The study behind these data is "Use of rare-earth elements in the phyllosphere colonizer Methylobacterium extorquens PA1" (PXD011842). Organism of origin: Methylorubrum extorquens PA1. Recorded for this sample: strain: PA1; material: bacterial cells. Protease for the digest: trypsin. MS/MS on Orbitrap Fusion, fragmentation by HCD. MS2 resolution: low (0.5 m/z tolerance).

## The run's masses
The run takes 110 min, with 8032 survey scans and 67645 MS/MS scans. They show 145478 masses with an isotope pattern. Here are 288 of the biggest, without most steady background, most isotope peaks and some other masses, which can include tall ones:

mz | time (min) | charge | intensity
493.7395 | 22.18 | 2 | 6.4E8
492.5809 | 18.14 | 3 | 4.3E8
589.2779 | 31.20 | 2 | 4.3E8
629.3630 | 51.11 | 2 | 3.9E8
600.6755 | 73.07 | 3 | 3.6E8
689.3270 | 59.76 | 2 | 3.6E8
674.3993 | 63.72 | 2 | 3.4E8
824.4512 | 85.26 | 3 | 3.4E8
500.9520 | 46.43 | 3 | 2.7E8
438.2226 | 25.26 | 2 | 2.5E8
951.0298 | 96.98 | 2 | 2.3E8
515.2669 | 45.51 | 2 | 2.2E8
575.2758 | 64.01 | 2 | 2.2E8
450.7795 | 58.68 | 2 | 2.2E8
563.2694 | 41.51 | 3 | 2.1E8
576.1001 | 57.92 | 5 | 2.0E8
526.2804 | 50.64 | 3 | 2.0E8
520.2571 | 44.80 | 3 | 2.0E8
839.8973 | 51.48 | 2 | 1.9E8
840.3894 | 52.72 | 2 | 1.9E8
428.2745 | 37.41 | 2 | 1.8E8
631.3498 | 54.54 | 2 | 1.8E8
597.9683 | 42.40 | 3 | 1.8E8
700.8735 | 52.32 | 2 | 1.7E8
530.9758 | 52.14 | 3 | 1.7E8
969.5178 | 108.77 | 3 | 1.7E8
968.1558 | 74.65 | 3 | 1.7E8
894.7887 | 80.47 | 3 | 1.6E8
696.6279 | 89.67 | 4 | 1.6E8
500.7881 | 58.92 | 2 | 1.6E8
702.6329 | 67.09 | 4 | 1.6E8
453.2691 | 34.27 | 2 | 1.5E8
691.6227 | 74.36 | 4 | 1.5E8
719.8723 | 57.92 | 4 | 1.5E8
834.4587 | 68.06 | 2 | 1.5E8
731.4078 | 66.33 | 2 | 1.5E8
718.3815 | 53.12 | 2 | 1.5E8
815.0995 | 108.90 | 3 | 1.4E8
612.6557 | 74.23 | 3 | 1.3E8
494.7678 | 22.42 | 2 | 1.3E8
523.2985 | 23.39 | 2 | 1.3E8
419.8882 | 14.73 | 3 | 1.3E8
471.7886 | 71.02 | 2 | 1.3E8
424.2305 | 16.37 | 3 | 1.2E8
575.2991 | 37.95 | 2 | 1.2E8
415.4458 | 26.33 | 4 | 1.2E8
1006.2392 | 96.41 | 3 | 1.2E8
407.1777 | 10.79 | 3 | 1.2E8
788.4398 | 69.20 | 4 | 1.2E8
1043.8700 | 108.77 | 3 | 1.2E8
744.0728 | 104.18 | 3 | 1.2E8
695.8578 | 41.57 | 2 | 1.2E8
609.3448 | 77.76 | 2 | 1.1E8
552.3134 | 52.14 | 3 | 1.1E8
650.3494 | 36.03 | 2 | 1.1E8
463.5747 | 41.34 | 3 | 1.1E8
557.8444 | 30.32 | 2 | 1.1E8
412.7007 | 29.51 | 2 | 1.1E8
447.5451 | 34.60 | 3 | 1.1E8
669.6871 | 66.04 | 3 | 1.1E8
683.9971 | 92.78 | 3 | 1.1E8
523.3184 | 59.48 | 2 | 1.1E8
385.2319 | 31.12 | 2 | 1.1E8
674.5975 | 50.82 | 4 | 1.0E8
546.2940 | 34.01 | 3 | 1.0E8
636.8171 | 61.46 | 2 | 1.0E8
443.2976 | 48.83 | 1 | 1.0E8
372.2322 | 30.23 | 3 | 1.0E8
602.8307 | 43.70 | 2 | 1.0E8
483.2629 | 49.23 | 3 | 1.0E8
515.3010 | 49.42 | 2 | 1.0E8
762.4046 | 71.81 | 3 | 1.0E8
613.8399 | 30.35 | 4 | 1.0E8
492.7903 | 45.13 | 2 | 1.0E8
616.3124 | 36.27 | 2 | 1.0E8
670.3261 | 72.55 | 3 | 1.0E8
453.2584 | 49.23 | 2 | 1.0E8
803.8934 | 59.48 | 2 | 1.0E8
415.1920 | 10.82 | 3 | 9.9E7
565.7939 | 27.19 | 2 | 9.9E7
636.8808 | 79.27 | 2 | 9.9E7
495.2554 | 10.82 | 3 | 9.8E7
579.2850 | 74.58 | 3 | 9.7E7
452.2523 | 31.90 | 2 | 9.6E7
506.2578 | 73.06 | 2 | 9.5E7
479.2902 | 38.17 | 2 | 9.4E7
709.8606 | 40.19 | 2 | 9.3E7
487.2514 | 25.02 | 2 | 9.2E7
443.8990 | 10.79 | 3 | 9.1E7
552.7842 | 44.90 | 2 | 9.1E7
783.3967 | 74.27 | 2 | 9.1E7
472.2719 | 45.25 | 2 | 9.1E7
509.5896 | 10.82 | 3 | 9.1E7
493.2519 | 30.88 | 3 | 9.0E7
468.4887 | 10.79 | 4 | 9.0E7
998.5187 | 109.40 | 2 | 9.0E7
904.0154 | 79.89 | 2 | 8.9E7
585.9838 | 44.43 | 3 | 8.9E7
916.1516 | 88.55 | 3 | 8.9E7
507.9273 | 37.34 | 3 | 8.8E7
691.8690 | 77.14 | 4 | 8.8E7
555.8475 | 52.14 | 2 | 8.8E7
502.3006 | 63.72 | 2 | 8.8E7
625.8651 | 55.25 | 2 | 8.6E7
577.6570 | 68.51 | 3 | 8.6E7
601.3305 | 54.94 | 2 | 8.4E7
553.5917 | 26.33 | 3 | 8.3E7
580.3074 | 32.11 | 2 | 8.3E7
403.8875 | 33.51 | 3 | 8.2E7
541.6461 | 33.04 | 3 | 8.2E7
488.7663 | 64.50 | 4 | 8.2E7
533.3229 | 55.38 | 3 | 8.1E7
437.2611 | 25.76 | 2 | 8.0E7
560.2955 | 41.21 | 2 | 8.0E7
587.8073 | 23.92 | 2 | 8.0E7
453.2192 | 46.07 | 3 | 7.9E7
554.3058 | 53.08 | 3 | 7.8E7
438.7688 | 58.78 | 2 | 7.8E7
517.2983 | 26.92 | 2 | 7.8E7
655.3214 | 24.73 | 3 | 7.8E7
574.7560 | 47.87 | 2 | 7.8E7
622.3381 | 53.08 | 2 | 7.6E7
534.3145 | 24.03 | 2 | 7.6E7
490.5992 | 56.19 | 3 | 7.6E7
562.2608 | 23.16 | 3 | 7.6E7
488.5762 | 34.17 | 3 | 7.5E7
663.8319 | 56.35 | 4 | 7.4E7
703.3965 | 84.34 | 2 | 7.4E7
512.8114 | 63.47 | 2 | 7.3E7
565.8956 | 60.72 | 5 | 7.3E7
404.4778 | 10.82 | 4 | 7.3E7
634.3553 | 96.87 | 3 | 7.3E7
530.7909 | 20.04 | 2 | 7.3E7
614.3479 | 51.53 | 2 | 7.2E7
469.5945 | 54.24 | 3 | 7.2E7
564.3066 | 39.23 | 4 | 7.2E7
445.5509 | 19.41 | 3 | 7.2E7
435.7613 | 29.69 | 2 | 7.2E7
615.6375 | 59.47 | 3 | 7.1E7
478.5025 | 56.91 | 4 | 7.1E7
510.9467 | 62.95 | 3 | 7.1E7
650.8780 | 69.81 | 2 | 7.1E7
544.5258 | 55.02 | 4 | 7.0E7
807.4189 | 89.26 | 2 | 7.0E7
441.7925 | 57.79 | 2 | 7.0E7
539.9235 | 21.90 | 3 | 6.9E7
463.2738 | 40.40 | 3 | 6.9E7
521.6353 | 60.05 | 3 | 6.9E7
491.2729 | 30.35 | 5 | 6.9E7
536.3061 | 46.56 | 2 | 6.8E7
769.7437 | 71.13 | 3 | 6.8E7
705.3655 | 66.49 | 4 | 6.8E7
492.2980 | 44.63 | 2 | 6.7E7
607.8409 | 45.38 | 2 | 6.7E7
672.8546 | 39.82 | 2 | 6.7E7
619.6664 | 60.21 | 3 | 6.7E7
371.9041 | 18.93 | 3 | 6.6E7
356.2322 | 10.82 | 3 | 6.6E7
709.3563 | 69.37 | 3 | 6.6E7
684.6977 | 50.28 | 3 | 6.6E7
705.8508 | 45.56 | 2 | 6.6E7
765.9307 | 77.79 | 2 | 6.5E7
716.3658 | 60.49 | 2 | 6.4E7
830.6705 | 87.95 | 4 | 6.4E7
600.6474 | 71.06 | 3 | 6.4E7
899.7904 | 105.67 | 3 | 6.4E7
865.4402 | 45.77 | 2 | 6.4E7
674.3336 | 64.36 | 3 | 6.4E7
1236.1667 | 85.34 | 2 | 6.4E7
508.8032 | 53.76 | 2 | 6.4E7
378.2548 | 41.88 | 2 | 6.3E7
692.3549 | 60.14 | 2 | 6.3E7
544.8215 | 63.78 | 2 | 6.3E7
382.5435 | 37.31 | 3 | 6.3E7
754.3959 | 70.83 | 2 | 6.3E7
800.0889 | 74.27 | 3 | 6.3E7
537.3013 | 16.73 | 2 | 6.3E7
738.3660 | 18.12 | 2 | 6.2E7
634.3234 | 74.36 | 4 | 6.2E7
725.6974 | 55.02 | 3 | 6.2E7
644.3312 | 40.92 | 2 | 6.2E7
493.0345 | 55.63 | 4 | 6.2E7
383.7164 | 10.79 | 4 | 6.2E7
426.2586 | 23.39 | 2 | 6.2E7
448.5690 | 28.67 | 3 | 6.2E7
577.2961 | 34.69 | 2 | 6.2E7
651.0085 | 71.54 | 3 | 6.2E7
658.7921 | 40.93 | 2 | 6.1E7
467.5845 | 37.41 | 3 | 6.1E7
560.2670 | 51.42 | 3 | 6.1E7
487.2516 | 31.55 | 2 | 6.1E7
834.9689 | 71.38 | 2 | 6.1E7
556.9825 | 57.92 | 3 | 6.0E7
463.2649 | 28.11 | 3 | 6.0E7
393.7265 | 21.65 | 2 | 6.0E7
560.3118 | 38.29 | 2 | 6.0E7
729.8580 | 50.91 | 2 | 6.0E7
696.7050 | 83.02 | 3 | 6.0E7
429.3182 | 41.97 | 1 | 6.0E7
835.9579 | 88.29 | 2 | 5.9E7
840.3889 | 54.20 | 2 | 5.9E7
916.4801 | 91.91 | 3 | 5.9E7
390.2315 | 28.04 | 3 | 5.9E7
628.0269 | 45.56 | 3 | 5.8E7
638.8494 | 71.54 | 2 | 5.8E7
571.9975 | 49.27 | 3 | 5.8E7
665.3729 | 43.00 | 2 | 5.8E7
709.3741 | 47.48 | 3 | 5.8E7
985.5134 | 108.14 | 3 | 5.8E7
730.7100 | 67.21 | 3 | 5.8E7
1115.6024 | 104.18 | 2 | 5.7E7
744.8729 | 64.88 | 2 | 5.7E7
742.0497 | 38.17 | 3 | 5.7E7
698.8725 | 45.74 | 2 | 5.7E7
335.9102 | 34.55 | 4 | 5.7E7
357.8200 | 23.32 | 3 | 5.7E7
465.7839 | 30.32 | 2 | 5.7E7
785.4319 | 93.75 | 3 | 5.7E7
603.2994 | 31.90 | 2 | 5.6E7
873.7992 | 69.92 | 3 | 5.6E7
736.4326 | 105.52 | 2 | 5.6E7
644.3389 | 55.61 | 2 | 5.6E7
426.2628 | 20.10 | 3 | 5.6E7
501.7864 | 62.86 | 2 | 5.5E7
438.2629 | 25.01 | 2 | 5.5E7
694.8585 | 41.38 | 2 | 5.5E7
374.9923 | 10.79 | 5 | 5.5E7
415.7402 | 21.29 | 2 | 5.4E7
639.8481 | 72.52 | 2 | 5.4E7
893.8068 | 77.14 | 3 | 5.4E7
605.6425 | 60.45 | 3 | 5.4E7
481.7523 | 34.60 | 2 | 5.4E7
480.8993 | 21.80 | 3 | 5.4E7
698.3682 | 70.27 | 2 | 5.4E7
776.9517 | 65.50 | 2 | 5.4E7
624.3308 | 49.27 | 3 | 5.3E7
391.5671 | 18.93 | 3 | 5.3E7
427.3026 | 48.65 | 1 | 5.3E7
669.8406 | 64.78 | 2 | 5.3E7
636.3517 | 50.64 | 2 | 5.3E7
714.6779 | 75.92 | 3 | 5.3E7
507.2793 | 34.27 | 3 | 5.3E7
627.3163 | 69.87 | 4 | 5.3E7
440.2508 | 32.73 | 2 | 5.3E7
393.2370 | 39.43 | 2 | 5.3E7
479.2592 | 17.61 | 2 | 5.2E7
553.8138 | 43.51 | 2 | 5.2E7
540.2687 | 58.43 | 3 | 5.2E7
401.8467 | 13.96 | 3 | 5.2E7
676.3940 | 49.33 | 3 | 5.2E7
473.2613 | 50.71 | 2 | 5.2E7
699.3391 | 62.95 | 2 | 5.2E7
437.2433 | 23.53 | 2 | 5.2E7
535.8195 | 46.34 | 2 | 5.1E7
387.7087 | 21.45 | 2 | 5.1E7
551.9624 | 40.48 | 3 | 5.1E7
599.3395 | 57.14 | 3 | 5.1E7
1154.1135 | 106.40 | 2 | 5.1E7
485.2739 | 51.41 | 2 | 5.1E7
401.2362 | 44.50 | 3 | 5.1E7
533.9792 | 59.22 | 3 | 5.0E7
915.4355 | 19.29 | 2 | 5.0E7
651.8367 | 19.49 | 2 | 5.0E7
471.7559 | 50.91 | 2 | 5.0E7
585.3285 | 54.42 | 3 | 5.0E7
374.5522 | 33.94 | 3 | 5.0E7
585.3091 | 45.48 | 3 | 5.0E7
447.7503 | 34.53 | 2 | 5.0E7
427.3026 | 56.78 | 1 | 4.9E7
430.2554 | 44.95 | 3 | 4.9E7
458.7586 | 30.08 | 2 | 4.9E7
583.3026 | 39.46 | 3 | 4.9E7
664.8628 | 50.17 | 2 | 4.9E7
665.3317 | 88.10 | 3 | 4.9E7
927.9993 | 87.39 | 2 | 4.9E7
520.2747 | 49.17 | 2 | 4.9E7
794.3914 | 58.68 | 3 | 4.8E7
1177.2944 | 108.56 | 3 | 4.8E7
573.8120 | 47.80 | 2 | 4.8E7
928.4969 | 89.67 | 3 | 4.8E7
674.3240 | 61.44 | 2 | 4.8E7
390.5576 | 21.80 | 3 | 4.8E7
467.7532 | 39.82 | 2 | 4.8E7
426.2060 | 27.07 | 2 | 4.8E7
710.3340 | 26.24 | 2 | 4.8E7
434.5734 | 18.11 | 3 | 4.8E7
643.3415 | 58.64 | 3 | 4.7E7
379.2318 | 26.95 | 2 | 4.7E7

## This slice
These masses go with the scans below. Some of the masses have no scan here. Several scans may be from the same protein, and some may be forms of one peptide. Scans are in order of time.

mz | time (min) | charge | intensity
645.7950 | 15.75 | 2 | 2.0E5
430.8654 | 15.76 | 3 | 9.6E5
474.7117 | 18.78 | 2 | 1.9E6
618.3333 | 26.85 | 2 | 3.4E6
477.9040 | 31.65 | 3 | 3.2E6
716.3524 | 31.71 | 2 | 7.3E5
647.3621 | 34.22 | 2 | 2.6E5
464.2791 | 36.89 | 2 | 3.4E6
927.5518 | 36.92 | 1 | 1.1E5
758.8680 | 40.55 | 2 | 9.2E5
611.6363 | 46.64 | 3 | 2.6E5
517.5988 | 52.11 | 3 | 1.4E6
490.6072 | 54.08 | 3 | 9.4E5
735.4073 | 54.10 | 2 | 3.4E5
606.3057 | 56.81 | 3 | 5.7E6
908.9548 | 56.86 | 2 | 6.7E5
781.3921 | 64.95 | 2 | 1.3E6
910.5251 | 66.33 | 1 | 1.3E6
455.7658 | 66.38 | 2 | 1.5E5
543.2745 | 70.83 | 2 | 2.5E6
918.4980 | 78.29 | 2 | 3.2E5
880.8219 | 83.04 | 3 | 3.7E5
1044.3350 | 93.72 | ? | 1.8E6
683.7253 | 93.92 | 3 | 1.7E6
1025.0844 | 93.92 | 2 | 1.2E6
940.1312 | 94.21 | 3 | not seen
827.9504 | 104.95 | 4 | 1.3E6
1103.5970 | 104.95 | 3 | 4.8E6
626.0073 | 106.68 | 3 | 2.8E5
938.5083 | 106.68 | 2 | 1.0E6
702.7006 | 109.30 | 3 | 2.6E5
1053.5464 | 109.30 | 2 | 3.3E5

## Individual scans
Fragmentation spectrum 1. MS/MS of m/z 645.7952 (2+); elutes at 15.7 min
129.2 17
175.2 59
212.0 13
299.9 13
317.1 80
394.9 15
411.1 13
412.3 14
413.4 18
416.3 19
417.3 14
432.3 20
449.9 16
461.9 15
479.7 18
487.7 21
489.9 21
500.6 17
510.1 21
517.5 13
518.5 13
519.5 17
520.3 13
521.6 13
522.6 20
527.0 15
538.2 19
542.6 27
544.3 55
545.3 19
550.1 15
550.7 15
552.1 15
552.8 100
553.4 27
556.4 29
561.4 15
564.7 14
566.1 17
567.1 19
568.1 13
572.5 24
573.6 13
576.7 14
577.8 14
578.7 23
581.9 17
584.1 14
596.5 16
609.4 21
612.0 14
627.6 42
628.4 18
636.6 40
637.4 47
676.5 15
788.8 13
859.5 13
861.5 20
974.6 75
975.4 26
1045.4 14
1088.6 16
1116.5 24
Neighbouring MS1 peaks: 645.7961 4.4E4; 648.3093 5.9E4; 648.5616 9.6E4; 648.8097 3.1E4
Top candidate: ADRSWNEDAAR [99%]
Fragment annotation: y(1) (175.2), y(3) (317.1), b(4)-H2O (412.3), y(4) (432.3), y(9)^2 (552.8), y(5) (561.4), p-H2O^2 (636.6), b(7) (859.5), y(7) (861.5), b(8) (974.6), b(8) M+1 (975.4), b(9) (1045.4), b(10) (1116.5)

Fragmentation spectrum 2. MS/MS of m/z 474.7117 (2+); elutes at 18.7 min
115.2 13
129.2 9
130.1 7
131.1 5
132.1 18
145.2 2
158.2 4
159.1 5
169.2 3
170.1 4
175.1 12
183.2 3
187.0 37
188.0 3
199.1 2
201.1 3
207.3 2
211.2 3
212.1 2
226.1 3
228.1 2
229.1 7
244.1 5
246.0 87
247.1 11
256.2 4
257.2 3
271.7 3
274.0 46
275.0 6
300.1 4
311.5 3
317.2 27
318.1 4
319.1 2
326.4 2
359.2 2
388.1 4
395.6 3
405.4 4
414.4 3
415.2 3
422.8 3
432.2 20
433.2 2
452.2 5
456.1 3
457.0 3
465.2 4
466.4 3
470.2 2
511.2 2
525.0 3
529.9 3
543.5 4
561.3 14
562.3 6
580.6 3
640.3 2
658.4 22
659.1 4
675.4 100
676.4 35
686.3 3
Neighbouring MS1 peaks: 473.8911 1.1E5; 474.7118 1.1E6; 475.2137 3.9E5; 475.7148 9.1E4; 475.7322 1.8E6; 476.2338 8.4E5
Relative to scan 1, this peptide measures about 342.17 Da lighter. Shared peaks include that scan's y(1), y(3), y(4) and y(5).
Top candidate: SWNEDAAR [99%]
Fragment annotation: imm(W) (159.1), y(1) (175.1), y(2)-H2O (228.1), y(2)-NH3 (229.1), a(2) or y(2) (246.0), b(2)-H2O (256.2), b(2) (274.0), y(3)-NH3 (300.1), y(3) (317.2), b(3) (388.1), y(4)-NH3 (415.2), y(4) (432.2), y(4) M+1 (433.2), y(5) (561.3), y(5) M+1 (562.3), y(6) (675.4), y(6) M+1 (676.4)

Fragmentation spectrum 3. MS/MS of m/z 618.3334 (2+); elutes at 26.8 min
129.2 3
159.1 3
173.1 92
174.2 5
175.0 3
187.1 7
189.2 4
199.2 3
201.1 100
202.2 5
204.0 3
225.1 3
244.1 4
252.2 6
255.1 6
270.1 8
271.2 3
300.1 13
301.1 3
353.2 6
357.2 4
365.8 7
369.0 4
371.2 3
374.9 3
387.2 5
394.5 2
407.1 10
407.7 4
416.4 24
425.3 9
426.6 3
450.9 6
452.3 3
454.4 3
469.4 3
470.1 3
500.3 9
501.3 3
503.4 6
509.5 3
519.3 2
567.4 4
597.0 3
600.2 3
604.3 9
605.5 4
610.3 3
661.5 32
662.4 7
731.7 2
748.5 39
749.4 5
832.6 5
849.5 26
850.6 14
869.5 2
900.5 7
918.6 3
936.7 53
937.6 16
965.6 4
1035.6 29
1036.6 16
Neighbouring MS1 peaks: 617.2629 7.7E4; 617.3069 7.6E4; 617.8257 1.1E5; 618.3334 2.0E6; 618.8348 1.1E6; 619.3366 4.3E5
Top candidate: TVVSTSGTTNIR [99%]
Fragment annotation: a(2) (173.1), b(2) (201.1), b(3) (300.1), y(7)^2 (374.9), y(8)-H2O^2 (416.4), y(8)^2 (425.3), y(4) (503.4), y(5) (604.3), y(5) M+1 (605.5), y(6) (661.5), y(6) M+1 (662.4), y(7) (748.5), y(7) M+1 (749.4), y(8)-NH3 (832.6), y(8) (849.5), y(8) M+1 (850.6), y(9)-H2O (918.6), y(9) (936.7), y(9) M+1 (937.6), y(10) (1035.6), y(10) M+1 (1036.6)

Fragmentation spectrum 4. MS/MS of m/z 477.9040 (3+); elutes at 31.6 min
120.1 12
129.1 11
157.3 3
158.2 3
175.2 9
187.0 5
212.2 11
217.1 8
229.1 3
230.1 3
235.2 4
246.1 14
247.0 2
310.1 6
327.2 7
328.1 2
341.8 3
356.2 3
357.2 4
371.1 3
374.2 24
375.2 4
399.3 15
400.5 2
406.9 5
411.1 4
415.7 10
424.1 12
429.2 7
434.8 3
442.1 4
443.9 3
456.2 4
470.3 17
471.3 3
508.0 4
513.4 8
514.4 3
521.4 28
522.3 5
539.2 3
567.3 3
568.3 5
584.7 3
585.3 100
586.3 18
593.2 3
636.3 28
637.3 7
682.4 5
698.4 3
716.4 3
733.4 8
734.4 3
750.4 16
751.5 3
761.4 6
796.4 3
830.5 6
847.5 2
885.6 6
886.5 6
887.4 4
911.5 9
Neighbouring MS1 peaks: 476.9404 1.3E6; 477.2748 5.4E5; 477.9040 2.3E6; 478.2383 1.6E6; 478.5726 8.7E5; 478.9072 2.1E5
Top candidate: RIEADPNDFQAR [99%]
Fragment annotation: imm(F) (120.1), a(1) (129.1), y(1) (175.2), y(2)-NH3 (229.1), y(2) (246.1), b(6)^2 (341.8), y(3)-H2O (356.2), y(3)-NH3 (357.2), y(3) (374.2), y(3) M+1 (375.2), b(3) (399.3), y(7)^2 (424.1), b(8)^2 (456.2), b(4) (470.3), b(4) M+1 (471.3), y(4) (521.4), y(4) M+1 (522.3), b(5)-H2O (567.3), b(5)-NH3 (568.3), b(5) (585.3), b(5) M+1 (586.3), y(5) (636.3), y(5) M+1 (637.3), b(6) (682.4), y(6) (750.4), y(6) M+1 (751.5), b(7) (796.4), y(7) (847.5), b(8) (911.5)

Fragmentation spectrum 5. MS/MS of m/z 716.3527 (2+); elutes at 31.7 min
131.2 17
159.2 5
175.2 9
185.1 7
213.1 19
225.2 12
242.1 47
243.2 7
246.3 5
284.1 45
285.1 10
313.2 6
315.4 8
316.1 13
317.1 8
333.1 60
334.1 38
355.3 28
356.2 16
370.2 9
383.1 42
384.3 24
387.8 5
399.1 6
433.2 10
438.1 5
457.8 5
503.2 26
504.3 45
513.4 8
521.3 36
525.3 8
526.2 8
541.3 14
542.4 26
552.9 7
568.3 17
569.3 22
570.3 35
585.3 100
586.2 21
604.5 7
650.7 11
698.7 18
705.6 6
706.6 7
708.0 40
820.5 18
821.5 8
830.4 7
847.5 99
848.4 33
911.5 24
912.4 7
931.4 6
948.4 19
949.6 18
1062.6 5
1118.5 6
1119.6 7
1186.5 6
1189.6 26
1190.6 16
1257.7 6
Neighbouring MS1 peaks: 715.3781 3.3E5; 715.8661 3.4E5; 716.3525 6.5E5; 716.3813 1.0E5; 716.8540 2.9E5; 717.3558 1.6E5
The same neutral mass as scan 4, in a different charge state and at about the same time. The peaks in common include that scan's b(3), b(5), b(8), y(1), y(2), y(4) and y(7).
Top candidate: RIEADPNDFQAR [90%]
Fragment annotation: y(1) (175.2), a(2) (242.1), y(2) (246.3), b(3) (399.1), y(4)-H2O (503.2), y(4)-NH3 (504.3), y(4) (521.3), b(5)-NH3 (568.3), b(5) (585.3), b(5) M+1 (586.2), y(7)-NH3 (830.4), y(7) (847.5), y(7) M+1 (848.4), b(8) (911.5), b(8) M+1 (912.4), b(10) (1186.5)

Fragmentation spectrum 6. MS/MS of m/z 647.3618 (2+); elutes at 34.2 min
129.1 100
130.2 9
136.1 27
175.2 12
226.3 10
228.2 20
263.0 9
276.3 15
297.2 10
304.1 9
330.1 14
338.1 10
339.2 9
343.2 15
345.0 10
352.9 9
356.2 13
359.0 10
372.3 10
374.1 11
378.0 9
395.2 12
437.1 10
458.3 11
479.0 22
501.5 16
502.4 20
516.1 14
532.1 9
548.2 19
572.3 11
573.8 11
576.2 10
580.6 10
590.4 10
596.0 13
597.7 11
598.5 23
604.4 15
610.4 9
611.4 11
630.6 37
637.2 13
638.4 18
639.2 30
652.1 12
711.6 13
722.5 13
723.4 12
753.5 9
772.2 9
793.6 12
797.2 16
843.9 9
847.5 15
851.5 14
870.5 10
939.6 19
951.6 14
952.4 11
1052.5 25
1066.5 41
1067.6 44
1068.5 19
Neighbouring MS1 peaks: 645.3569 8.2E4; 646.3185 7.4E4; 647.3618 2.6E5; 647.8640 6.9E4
Top candidate: VKDTGAITIGYR [99%]
Fragment annotation: imm(Y) (136.1), y(1) (175.2), b(2) (228.2), y(2) (338.1), b(3) (343.2), y(3) (395.2), b(6) (572.3), p-H2O^2 (638.4), p-NH3^2 (639.2), y(6) (722.5), y(7) (793.6), y(9) (951.6), y(10) (1066.5)

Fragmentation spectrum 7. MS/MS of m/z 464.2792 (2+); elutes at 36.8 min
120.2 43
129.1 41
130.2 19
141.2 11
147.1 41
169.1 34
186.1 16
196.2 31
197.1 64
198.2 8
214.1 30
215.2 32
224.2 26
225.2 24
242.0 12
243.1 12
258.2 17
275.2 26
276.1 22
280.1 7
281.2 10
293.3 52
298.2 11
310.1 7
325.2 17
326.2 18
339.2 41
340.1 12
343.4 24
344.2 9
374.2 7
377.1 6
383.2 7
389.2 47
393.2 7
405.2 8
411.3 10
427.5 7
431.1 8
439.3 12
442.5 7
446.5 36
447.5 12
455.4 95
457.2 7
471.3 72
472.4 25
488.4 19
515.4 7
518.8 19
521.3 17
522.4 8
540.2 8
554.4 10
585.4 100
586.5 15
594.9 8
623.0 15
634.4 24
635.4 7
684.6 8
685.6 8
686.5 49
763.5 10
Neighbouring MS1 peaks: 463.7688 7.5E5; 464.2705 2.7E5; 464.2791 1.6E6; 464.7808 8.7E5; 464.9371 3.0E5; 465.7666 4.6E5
Top candidate: QLTPVLEK [99%]
Fragment annotation: y(1)-H2O (129.1), y(1) (147.1), a(2) (214.1), b(2)-H2O (224.2), b(2) (242.0), y(2)-H2O (258.2), y(2) (276.1), y(5)^2 (293.3), b(3)-H2O (325.2), b(3)-NH3 (326.2), y(3) (389.2), p-H2O^2 (455.4), y(4) (488.4), b(5)-H2O (521.3), y(5) (585.4), y(5) M+1 (586.5), b(6)-H2O (634.4), y(6) (686.5), b(7)-H2O (763.5)

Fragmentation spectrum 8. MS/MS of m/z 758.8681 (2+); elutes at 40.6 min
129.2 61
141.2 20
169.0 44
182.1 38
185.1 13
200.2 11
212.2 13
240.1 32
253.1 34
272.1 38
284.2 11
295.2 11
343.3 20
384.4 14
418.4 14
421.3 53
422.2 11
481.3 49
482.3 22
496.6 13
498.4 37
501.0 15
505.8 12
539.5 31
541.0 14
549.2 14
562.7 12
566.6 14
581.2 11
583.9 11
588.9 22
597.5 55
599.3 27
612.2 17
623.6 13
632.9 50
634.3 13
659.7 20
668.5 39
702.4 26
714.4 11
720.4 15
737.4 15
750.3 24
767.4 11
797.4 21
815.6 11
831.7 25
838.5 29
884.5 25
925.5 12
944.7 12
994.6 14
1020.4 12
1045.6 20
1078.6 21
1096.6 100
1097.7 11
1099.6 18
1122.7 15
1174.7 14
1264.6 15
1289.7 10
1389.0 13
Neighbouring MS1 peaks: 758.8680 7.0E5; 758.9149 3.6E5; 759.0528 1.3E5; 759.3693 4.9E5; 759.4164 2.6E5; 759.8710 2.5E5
Top candidate: KALANPSDSPDPAAY [99%]
Fragment annotation: y(1) (182.1), b(2) (200.2), y(2) (253.1), b(3)-H2O (295.2), b(4) (384.4), y(4) (421.3), y(4) M+1 (422.2), b(5)-NH3 (481.3), b(5) (498.4), b(12)^2 (597.5), b(13)^2 (632.9), b(14)^2 (668.5), y(7)-H2O (702.4), y(7) (720.4), b(8) (797.4), b(9) (884.5), b(11)-H2O (1078.6), b(11) (1096.6), b(11) M+1 (1097.7), b(13) (1264.6)

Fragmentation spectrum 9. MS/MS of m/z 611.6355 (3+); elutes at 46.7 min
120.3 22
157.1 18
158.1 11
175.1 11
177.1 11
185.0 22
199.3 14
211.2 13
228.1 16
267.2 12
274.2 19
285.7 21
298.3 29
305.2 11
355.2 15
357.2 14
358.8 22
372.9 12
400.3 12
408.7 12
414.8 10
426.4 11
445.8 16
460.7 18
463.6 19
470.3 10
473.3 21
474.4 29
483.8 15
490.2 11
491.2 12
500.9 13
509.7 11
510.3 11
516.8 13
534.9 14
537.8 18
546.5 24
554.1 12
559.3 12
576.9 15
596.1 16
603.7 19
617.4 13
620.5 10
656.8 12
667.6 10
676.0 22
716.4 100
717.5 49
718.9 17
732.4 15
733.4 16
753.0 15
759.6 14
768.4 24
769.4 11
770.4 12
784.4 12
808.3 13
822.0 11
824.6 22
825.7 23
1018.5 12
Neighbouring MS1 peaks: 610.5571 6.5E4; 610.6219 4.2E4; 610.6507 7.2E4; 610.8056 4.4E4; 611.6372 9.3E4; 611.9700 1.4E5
Top candidate: GRPVDAFM[Oxidation]GAVPESEVR [95%]
Fragment annotation: imm(F) (120.3), y(1)-H2O (157.1), y(1) (175.1), y(2) (274.2), b(8)^2 (445.8), b(9)^2 (474.4), y(4) (490.2), b(10)^2 (509.7), b(11)^2 (559.3), y(6) (716.4), y(6) M+1 (717.5), b(10) (1018.5)

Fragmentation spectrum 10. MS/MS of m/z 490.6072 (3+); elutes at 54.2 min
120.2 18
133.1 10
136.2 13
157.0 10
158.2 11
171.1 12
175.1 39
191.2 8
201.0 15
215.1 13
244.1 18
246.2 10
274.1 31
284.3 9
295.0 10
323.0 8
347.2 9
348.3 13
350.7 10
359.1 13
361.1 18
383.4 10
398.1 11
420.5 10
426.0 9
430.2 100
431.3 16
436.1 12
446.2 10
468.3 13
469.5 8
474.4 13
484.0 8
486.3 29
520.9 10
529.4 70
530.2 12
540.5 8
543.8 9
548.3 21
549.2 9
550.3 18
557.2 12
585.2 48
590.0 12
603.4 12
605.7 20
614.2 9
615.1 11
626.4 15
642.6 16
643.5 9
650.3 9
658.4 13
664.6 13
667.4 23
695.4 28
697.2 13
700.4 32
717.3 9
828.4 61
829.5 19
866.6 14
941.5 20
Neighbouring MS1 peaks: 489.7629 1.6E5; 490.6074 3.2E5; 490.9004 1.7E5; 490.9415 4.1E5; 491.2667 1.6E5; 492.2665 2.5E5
Top candidate: REEAVDQLVAIAR [99%]
Fragment annotation: y(1) (175.1), y(2) (246.2), b(6)^2 (350.7), y(3) (359.1), y(4) (430.2), y(4) M+1 (431.3), b(4)-H2O (468.3), b(4) (486.3), b(9)^2 (520.9), y(5) (529.4), y(5) M+1 (530.2), b(5) (585.2), y(6) (642.6), b(6) (700.4), b(7) (828.4), b(7) M+1 (829.5), b(8) (941.5)

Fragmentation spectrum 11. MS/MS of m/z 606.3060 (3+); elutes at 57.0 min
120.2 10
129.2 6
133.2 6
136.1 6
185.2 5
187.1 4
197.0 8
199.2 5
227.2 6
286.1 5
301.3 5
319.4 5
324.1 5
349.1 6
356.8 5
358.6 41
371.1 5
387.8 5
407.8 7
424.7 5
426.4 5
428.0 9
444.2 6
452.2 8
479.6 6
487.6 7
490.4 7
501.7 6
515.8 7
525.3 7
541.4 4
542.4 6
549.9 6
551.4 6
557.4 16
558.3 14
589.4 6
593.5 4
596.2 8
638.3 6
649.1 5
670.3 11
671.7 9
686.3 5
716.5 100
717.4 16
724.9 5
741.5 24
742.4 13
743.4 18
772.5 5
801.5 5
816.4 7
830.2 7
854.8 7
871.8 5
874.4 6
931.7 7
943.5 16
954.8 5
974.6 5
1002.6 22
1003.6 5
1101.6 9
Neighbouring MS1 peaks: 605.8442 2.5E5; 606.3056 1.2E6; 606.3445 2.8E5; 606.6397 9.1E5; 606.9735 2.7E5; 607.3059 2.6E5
Compared with scan 9, this peptide measures about 15.99 Da lighter. Recurring here: scan 9's y(4) and y(6). Moved by the same mass, divided by the ion's charge: that scan's b(10) to 1002.6, b(11)^2 to 551.4.
Top candidate: GRPVDAFMGAVPESEVR [99%]
Fragment annotation: imm(F) (120.2), y(6)^2 (358.6), y(4) (490.4), b(5) (525.3), b(11)^2 (551.4), b(6) (596.2), y(6) (716.5), y(6) M+1 (717.4), b(7) (743.4), b(15)^2 (772.5), b(8) (874.4), b(9) (931.7), y(9) (943.5), b(10) (1002.6), b(10) M+1 (1003.6), b(11) (1101.6)

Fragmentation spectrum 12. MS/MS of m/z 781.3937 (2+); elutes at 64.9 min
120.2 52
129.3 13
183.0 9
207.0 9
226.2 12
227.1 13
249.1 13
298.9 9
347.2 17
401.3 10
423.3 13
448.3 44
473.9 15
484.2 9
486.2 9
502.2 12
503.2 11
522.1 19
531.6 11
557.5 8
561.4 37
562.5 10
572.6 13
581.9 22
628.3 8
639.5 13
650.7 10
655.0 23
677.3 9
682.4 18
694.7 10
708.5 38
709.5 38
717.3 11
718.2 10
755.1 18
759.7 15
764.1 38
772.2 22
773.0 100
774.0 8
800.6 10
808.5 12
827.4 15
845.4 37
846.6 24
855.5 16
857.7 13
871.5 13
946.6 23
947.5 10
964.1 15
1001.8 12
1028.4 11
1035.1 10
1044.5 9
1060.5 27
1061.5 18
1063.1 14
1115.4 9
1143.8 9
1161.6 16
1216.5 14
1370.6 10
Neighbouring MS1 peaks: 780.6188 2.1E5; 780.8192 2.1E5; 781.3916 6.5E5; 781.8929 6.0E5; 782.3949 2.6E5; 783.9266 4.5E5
Top candidate: [Gln->pyro-Glu]-QAAFTNTHFLTATR [99%]
Fragment annotation: imm(F) (120.2), b(2) (183.0), a(3) (226.2), y(3) (347.2), b(4) (401.3), y(7)^2 (423.3), y(4) (448.3), y(8)^2 (473.9), b(5) (502.2), y(5) (561.4), y(5) M+1 (562.5), y(11)^2 (655.0), y(6) (708.5), b(7) (717.3), y(7) (845.4), y(7) M+1 (846.6), y(8) (946.6), y(8) M+1 (947.5), y(9) (1060.5), y(9) M+1 (1061.5), y(10) (1161.6), b(13)-NH3 (1370.6)

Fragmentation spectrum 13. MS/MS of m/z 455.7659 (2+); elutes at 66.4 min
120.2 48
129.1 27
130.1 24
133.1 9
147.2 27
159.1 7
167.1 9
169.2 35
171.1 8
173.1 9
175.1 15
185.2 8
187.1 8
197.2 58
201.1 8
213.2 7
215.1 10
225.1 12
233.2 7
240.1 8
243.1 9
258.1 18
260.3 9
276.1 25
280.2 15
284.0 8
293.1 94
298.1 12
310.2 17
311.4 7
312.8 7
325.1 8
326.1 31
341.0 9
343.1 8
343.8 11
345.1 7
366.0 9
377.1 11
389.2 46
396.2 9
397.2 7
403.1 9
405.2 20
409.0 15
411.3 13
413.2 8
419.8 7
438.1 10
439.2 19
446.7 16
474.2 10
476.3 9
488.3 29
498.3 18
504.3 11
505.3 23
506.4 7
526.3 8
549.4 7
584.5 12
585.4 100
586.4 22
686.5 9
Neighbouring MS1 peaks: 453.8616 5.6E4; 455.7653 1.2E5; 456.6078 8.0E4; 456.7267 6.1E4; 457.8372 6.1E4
Relative to scan 7, the neutral mass is about 17.03 Da lighter. Shared peaks include that scan's y(1), y(2), y(3), y(4), y(5), y(5)^2 and y(6). Shifted by that mass: scan 7's b(2) to 225.1.
Top candidate: [Gln->pyro-Glu]-QLTPVLEK [99%]
Fragment annotation: y(1) (147.2), a(2) (197.2), b(2) (225.1), y(2)-H2O (258.1), y(2) (276.1), y(5)^2 (293.1), a(3) (298.1), b(3) (326.1), y(6)^2 (343.8), y(3) (389.2), b(4)-H2O (405.2), p-H2O^2 (446.7), y(4) (488.3), b(5)-H2O (504.3), y(5) (585.4), y(5) M+1 (586.4), y(6) (686.5)

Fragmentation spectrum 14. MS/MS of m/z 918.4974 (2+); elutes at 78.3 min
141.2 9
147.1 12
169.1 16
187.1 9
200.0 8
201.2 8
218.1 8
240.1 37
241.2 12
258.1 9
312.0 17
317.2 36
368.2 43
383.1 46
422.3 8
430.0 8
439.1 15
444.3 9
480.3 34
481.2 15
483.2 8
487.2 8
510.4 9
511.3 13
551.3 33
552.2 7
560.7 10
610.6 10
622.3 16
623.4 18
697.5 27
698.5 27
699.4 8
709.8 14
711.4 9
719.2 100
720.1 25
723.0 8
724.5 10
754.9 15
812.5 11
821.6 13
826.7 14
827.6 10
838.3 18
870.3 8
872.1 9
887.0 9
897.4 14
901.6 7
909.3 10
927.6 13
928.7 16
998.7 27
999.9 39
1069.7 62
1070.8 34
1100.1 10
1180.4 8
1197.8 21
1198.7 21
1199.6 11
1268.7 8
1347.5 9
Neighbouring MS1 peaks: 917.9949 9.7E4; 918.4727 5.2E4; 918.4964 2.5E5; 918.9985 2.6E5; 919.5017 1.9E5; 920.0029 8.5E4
Top candidate: QEAAPAAQAATEPLGIVAK [99%]
Fragment annotation: y(1) (147.1), y(2) (218.1), b(2)-H2O (240.1), b(2) (258.1), b(3)-NH3 (312.0), y(3) (317.2), b(4)-NH3 (383.1), b(5)-NH3 (480.3), y(5) (487.2), b(6)-NH3 (551.3), b(6)-NH3 M+1 (552.2), b(7)-NH3 (622.3), y(7) (697.5), y(15)^2 (719.2), b(9) (838.3), y(9) (927.6), y(10) (998.7), y(11) (1069.7), y(11) M+1 (1070.8), y(12) (1197.8), y(13) (1268.7)

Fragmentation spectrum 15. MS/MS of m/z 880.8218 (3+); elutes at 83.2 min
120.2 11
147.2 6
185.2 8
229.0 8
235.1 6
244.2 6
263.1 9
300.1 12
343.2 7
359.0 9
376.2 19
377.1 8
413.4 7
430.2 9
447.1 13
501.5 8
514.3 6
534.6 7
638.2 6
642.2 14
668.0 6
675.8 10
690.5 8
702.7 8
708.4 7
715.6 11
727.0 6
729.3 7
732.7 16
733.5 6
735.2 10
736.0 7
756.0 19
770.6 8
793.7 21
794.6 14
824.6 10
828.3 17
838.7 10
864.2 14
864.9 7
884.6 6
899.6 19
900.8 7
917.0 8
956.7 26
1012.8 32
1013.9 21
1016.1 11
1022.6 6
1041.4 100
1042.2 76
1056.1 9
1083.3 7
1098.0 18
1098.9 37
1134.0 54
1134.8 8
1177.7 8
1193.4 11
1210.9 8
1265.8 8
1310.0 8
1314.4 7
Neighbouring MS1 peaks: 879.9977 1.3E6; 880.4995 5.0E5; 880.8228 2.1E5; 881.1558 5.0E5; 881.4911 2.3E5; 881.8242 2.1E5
Against scan 10, the neutral mass is about 1170.64 Da heavier. Shared peaks include that scan's y(3), y(4) and y(6).
Top candidate: FDLALGLNAAGKREEAVDQLVAIAR [99%]
Fragment annotation: y(2)-NH3 (229.0), a(2) (235.1), b(2) (263.1), y(3) (359.0), b(3) (376.2), y(4) (430.2), b(4) (447.1), y(6) (642.2), y(13)^2 (735.2), y(7) (770.6), b(15)^2 or y(23)^3 (793.7), y(15)^2 (828.3), y(19)^2 (1012.8), y(20)^2 (1041.4), y(21)^2 (1098.0)

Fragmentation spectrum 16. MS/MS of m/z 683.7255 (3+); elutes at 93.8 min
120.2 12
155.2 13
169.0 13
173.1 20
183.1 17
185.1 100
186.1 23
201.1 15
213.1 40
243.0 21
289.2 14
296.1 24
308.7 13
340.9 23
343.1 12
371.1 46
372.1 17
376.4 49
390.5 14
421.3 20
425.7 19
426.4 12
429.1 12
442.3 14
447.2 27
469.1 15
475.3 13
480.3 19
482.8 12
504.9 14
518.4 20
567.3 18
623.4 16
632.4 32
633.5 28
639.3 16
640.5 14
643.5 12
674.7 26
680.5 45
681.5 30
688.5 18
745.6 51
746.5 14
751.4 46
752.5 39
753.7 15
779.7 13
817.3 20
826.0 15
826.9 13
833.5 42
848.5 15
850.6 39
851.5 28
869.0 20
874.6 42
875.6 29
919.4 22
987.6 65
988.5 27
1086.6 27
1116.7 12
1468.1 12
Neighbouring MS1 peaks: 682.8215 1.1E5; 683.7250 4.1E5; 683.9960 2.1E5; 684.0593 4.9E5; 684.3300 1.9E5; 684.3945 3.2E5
Top candidate: VIPSGEPVLAVLELNAGTAAK [98%]
Fragment annotation: a(2) (185.1), y(2)-NH3 (201.1), b(2) (213.1), y(3) (289.2), y(4) or b(8)^2 (390.5), a(5) (426.4), y(5) (447.2), y(6) (518.4), y(7) (632.4), b(7) (680.5), y(8) (745.6), y(8) M+1 (746.5), y(9) (874.6), y(9) M+1 (875.6), y(19)^2 (919.4), y(10) (987.6), y(10) M+1 (988.5), y(11) (1086.6)

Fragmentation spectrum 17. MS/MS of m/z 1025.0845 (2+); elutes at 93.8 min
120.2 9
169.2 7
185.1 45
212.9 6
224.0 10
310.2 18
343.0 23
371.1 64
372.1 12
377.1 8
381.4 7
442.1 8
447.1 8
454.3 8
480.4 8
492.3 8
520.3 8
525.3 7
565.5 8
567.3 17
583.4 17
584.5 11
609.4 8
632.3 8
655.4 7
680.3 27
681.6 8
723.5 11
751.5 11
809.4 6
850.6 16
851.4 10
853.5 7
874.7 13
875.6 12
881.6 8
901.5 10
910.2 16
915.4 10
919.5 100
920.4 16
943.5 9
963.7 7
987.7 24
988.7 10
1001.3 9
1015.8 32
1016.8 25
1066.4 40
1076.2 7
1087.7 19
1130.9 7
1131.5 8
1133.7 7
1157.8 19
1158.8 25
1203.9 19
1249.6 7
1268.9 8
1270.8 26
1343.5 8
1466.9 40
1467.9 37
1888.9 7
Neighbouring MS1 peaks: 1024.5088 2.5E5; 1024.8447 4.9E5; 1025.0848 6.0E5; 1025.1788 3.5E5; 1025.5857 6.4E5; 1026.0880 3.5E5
Same neutral mass as scan 16, in a different charge state and at about the same time. Recurring here: scan 16's b(7), y(5), y(7), y(10) and y(19)^2.
Top candidate: VIPSGEPVLAVLELNAGTAAK [99%]
Fragment annotation: a(2) (185.1), b(3) (310.2), y(5) (447.1), b(5) (454.3), b(6)-H2O (565.5), b(6) (583.4), y(7) (632.3), b(7) (680.3), a(8) (751.5), y(9) or b(9)-H2O (874.7), y(19)-H2O^2 (910.2), y(19)^2 (919.5), b(10) (963.7), y(10) (987.7), y(10) M+1 (988.7), p-H2O^2 (1015.8), y(12) (1157.8), y(13) (1270.8), y(15) (1466.9), y(15) M+1 (1467.9)

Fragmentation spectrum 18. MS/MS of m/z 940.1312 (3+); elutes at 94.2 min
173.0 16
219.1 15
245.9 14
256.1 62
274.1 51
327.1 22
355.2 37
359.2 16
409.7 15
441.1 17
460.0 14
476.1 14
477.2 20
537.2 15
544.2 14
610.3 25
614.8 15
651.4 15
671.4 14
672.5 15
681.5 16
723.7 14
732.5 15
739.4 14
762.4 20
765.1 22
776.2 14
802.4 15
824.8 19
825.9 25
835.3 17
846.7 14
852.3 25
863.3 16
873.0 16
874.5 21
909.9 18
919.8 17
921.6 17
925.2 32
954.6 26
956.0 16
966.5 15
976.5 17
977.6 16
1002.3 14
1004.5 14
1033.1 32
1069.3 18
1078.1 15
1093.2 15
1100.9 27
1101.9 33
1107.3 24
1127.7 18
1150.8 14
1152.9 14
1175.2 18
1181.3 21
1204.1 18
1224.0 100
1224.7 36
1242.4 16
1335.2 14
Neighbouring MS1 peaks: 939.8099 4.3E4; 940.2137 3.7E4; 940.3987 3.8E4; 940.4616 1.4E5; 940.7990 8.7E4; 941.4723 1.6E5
Top candidate: DASVPFSYLDGNQKPVGYAFEIC[Carbamidomethyl]LK [90%]
Fragment annotation: b(3)-H2O (256.1), b(3) (274.1), b(4)-H2O (355.2), y(17)^2 (976.5), y(19)^2 (1101.9), y(20)^2 (1175.2), y(21)^2 (1224.0)

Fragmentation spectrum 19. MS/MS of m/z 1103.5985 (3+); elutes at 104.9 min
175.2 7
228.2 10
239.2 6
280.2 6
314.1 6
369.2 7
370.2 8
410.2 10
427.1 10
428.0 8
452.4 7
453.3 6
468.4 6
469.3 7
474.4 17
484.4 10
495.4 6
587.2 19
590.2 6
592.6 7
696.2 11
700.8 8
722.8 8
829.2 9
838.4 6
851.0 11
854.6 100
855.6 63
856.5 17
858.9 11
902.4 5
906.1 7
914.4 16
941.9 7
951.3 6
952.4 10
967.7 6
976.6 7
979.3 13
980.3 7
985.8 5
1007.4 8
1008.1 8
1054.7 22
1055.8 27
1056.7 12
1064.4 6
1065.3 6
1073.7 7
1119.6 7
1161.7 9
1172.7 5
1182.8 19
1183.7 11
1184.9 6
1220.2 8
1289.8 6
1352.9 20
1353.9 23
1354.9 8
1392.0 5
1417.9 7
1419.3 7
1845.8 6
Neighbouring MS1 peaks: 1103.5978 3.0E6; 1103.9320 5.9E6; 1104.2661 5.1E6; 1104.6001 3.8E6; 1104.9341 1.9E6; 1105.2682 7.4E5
Top candidate: LNIDEHPGVWQQIGQQLGLQSIPAVIAIDR [99%]
Fragment annotation: y(1) (175.2), b(2) (228.2), b(7)^2 (410.2), y(4) (474.4), y(9)^2 (484.4), y(5) (587.2), y(8) (854.6), y(8) M+1 (855.6), b(15)^2 (858.9), y(9) (967.7), b(17)^2 (979.3), b(18)^2 (1007.4), y(10) (1054.7), b(19)^2 (1064.4), b(10) (1161.7), y(11) (1182.8), y(11) M+1 (1183.7), b(11) (1289.8), y(13) (1352.9), y(25)-H2O^2 (1353.9), b(12) (1417.9)

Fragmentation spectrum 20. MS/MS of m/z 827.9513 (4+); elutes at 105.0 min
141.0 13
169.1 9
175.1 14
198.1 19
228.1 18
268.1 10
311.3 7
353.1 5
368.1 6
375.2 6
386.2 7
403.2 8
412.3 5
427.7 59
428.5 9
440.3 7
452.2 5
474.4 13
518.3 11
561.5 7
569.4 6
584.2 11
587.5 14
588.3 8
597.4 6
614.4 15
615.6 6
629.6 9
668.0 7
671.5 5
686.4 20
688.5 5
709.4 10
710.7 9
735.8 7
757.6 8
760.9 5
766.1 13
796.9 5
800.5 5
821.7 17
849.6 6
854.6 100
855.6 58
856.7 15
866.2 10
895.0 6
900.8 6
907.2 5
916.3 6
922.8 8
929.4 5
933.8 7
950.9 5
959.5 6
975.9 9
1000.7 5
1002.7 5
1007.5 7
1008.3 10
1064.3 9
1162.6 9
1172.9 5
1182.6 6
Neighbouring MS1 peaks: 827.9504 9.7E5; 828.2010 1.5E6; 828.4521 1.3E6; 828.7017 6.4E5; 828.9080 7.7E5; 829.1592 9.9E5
Same neutral mass as scan 19, in a different charge state and at about the same time. The peaks in common include that scan's b(2), b(18)^2, b(19)^2, y(1), y(4), y(5), y(8) and y(11).
Top candidate: LNIDEHPGVWQQIGQQLGLQSIPAVIAIDR [90%]
Fragment annotation: y(1) (175.1), b(2) (228.1), y(3)-NH3 (386.2), y(3) (403.2), y(8)^2 (427.7), y(4) (474.4), y(5)-H2O (569.4), y(5) (587.5), y(6) (686.4), b(12)^2 (709.4), y(7) (757.6), b(13)^2 (766.1), y(8) (854.6), y(8) M+1 (855.6), b(16)^2 (922.8), b(18)^2 (1007.5), b(19)^2 (1064.3), b(21)-H2O^2 (1162.6), y(11) (1182.6)

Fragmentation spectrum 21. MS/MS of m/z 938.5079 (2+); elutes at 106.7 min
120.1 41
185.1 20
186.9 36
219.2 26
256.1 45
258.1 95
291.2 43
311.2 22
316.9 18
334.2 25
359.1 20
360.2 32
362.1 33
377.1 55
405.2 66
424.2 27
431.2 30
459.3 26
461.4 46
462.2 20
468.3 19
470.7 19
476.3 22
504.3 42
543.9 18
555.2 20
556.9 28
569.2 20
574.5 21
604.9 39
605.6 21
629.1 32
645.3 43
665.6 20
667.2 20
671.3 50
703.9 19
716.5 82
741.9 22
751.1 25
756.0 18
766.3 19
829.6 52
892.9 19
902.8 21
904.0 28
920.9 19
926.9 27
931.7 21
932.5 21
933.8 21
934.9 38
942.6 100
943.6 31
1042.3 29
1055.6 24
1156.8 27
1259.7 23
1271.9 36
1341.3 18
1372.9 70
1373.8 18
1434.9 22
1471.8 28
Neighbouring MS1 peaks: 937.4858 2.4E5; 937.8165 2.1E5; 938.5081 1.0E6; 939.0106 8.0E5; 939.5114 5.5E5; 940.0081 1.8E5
Top candidate: ADAFVTDDVLLAALVAGSK [99%]
Fragment annotation: imm(F) (120.1), b(2) (186.9), b(3) (258.1), y(3) (291.2), y(4) (362.1), a(4) (377.1), b(4) (405.2), y(5) (461.4), y(5) M+1 (462.2), a(5) (476.3), b(5) (504.3), y(6) (574.5), y(7) (645.3), y(8) (716.5), y(9) (829.6), y(10) (942.6), y(10) M+1 (943.6), y(12) (1156.8), y(13) (1271.9), y(14) (1372.9), y(14) M+1 (1373.8), y(15) (1471.8)

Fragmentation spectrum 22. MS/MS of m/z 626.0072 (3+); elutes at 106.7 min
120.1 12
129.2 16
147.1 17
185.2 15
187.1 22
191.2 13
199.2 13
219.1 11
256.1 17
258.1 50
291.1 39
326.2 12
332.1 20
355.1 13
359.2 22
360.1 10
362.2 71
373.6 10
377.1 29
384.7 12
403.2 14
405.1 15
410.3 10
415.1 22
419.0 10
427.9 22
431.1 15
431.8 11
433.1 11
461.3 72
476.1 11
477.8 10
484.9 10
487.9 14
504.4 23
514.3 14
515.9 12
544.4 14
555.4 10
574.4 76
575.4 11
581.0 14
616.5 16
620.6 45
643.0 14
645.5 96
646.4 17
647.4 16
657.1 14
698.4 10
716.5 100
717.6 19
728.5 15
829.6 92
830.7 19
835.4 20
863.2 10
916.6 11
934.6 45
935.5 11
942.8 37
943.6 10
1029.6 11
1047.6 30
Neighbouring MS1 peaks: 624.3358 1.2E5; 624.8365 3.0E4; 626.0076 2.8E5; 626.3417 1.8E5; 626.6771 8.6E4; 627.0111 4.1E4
Same neutral mass as scan 21, at another charge and at about the same time. The peaks in common include that scan's y(3), y(4), y(5), y(6), y(7), y(8), y(9) and y(10).
Top candidate: ADAFVTDDVLLAALVAGSK [99%]
Fragment annotation: imm(F) (120.1), y(1)-H2O (129.2), y(1) (147.1), b(2) (187.1), b(3) (258.1), y(3) (291.1), y(4) (362.2), b(4) (405.1), y(5) (461.3), b(5) (504.4), y(6) (574.4), y(6) M+1 (575.4), b(11)^2 (581.0), b(12)^2 (616.5), b(13)-H2O^2 (643.0), y(7) (645.5), y(7) M+1 (646.4), y(8) (716.5), y(8) M+1 (717.6), y(9) (829.6), y(9) M+1 (830.7), b(8) (835.4), b(9) (934.6), b(9) M+1 (935.5), y(10) (942.8), y(10) M+1 (943.6), b(10)-H2O (1029.6), b(10) (1047.6)

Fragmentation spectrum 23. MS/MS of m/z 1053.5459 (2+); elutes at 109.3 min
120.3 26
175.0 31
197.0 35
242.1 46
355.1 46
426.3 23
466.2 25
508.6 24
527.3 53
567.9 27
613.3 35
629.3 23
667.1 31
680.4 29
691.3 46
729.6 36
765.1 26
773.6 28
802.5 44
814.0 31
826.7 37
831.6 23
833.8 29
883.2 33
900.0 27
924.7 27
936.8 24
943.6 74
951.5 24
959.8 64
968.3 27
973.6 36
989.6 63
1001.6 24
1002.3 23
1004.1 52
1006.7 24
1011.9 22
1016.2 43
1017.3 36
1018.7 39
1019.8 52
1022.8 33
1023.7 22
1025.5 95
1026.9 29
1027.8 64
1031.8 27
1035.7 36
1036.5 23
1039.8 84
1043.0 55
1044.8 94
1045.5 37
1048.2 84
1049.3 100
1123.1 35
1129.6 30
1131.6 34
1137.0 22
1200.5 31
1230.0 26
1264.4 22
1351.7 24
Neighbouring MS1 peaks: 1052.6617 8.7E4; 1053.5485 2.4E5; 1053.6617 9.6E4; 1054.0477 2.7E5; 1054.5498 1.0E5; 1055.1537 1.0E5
Top candidate: QLLQFFEAWGLMDPAAIR [99%]
Fragment annotation: imm(F) (120.3), y(1) (175.0), b(2) (242.1), b(3) (355.1), b(4)-NH3 (466.2), y(5) (527.3), b(5)-NH3 (613.3), y(7) (773.6), y(9) (943.6), y(17)^2 (989.6), p-H2O^2 (1044.8), y(10) (1129.6), y(11) (1200.5)

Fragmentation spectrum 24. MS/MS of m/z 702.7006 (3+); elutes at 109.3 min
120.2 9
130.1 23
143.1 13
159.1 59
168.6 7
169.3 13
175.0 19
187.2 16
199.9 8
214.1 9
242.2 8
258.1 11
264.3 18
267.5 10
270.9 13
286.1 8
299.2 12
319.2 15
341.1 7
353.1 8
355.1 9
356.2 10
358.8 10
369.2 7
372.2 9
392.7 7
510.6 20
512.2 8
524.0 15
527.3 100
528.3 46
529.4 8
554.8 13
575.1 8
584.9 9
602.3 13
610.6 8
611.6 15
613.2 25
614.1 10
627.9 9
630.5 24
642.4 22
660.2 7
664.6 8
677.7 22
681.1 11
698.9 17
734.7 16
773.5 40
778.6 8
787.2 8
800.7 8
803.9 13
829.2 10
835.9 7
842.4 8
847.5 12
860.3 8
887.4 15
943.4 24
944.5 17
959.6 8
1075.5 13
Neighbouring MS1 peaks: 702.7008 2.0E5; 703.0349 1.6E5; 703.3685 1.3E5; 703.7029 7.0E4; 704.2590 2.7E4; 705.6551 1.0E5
Same neutral mass as scan 23, at another charge and at about the same time. The peaks in common include scan 23's b(2), y(1), y(5), y(7) and y(9).
Top candidate: QLLQFFEAWGLMDPAAIR [99%]
Fragment annotation: imm(F) (120.2), imm(W) (159.1), y(1) (175.0), b(2) (242.2), y(5)^2 (264.3), y(5) (527.3), y(5) M+1 (528.3), b(5) (630.5), y(6) (642.4), y(7) (773.5), y(9) (943.4), y(9) M+1 (944.5), b(8)-H2O (959.6)

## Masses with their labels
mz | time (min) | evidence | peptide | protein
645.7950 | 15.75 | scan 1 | ADRSWNEDAAR | Co-chaperone YbbN (A0A1S1P6F6)
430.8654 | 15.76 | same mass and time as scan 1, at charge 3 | ADRSWNEDAAR | Co-chaperone YbbN (A0A1S1P6F6)
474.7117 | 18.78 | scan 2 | SWNEDAAR | Co-chaperone YbbN (A0A1S1P6F6)
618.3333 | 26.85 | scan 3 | TVVSTSGTTNIR | Amino acid ABC transporter substrate-binding protein (A0A1S1P2L0)
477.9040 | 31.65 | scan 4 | RIEADPNDFQAR | Co-chaperone YbbN (A0A1S1P6F6)
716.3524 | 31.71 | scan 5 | RIEADPNDFQAR | Co-chaperone YbbN (A0A1S1P6F6)
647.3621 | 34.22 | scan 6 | VKDTGAITIGYR | Amino acid ABC transporter substrate-binding protein (A0A1S1P2L0)
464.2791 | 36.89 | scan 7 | QLTPVLEK | Co-chaperone YbbN (A0A1S1P6F6)
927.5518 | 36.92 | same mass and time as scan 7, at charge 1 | QLTPVLEK | Co-chaperone YbbN (A0A1S1P6F6)
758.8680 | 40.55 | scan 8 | KALANPSDSPDPAAY | Amino acid ABC transporter substrate-binding protein (A0A1S1P2L0)
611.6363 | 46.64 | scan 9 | GRPVDAFM[Oxidation]GAVPESEVR | Co-chaperone YbbN (A0A1S1P6F6)
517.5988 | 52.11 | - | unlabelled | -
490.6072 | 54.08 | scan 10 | REEAVDQLVAIAR | Co-chaperone YbbN (A0A1S1P6F6)
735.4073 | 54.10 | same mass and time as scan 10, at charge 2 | REEAVDQLVAIAR | Co-chaperone YbbN (A0A1S1P6F6)
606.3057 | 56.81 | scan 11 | GRPVDAFMGAVPESEVR | Co-chaperone YbbN (A0A1S1P6F6)
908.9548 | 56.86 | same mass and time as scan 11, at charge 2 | GRPVDAFMGAVPESEVR | Co-chaperone YbbN (A0A1S1P6F6)
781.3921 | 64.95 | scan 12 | [Gln->pyro-Glu]-QAAFTNTHFLTATR | Amino acid ABC transporter substrate-binding protein (A0A1S1P2L0)
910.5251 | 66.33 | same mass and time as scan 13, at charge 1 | [Gln->pyro-Glu]-QLTPVLEK | Co-chaperone YbbN (A0A1S1P6F6)
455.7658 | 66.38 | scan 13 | [Gln->pyro-Glu]-QLTPVLEK | Co-chaperone YbbN (A0A1S1P6F6)
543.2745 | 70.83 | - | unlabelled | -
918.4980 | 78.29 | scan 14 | QEAAPAAQAATEPLGIVAK | DUF192 domain-containing protein (A0A2N9APS6)
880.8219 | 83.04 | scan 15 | FDLALGLNAAGKREEAVDQLVAIAR | Co-chaperone YbbN (A0A1S1P6F6)
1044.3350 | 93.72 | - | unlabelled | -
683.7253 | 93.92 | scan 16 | VIPSGEPVLAVLELNAGTAAK | DUF192 domain-containing protein (A0A2N9APS6)
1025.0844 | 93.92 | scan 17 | VIPSGEPVLAVLELNAGTAAK | DUF192 domain-containing protein (A0A2N9APS6)
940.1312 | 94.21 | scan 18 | DASVPFSYLDGNQKPVGYAFEIC[Carbamidomethyl]LK | Amino acid ABC transporter substrate-binding protein (A0A1S1P2L0)
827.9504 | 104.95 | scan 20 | LNIDEHPGVWQQIGQQLGLQSIPAVIAIDR | Co-chaperone YbbN (A0A1S1P6F6)
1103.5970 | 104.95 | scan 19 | LNIDEHPGVWQQIGQQLGLQSIPAVIAIDR | Co-chaperone YbbN (A0A1S1P6F6)
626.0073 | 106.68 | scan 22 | ADAFVTDDVLLAALVAGSK | Amino acid ABC transporter substrate-binding protein (A0A1S1P2L0)
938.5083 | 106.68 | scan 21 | ADAFVTDDVLLAALVAGSK | Amino acid ABC transporter substrate-binding protein (A0A1S1P2L0)
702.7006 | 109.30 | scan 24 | QLLQFFEAWGLMDPAAIR | Co-chaperone YbbN (A0A1S1P6F6)
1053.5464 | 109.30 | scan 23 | QLLQFFEAWGLMDPAAIR | Co-chaperone YbbN (A0A1S1P6F6)

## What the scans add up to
- Scans 1, 2, 4, 5, 7, 9, 10, 11, 13, 15, 19, 20, 23 and 24: 9 peptides of Co-chaperone YbbN (BK022_18670, A0A1S1P6F6, Methylorubrum extorquens). These scans cover residues 51-58, 72-118, 225-272 and 274-291 of its 302 residues.
- Scans 3, 6, 8, 12, 18, 21 and 22: 6 peptides of Amino acid ABC transporter substrate-binding protein (BK022_20160, A0A1S1P2L0, Methylorubrum extorquens). These scans cover residues 33-69, 120-133, 152-163, 196-214 and 289-303 of its 303 residues.
- Scans 14, 16 and 17: 2 peptides of DUF192 domain-containing protein (TK0001_2753, A0A2N9APS6, Methylorubrum extorquens). These scans cover residues 43-61 and 140-160 of its 176 residues.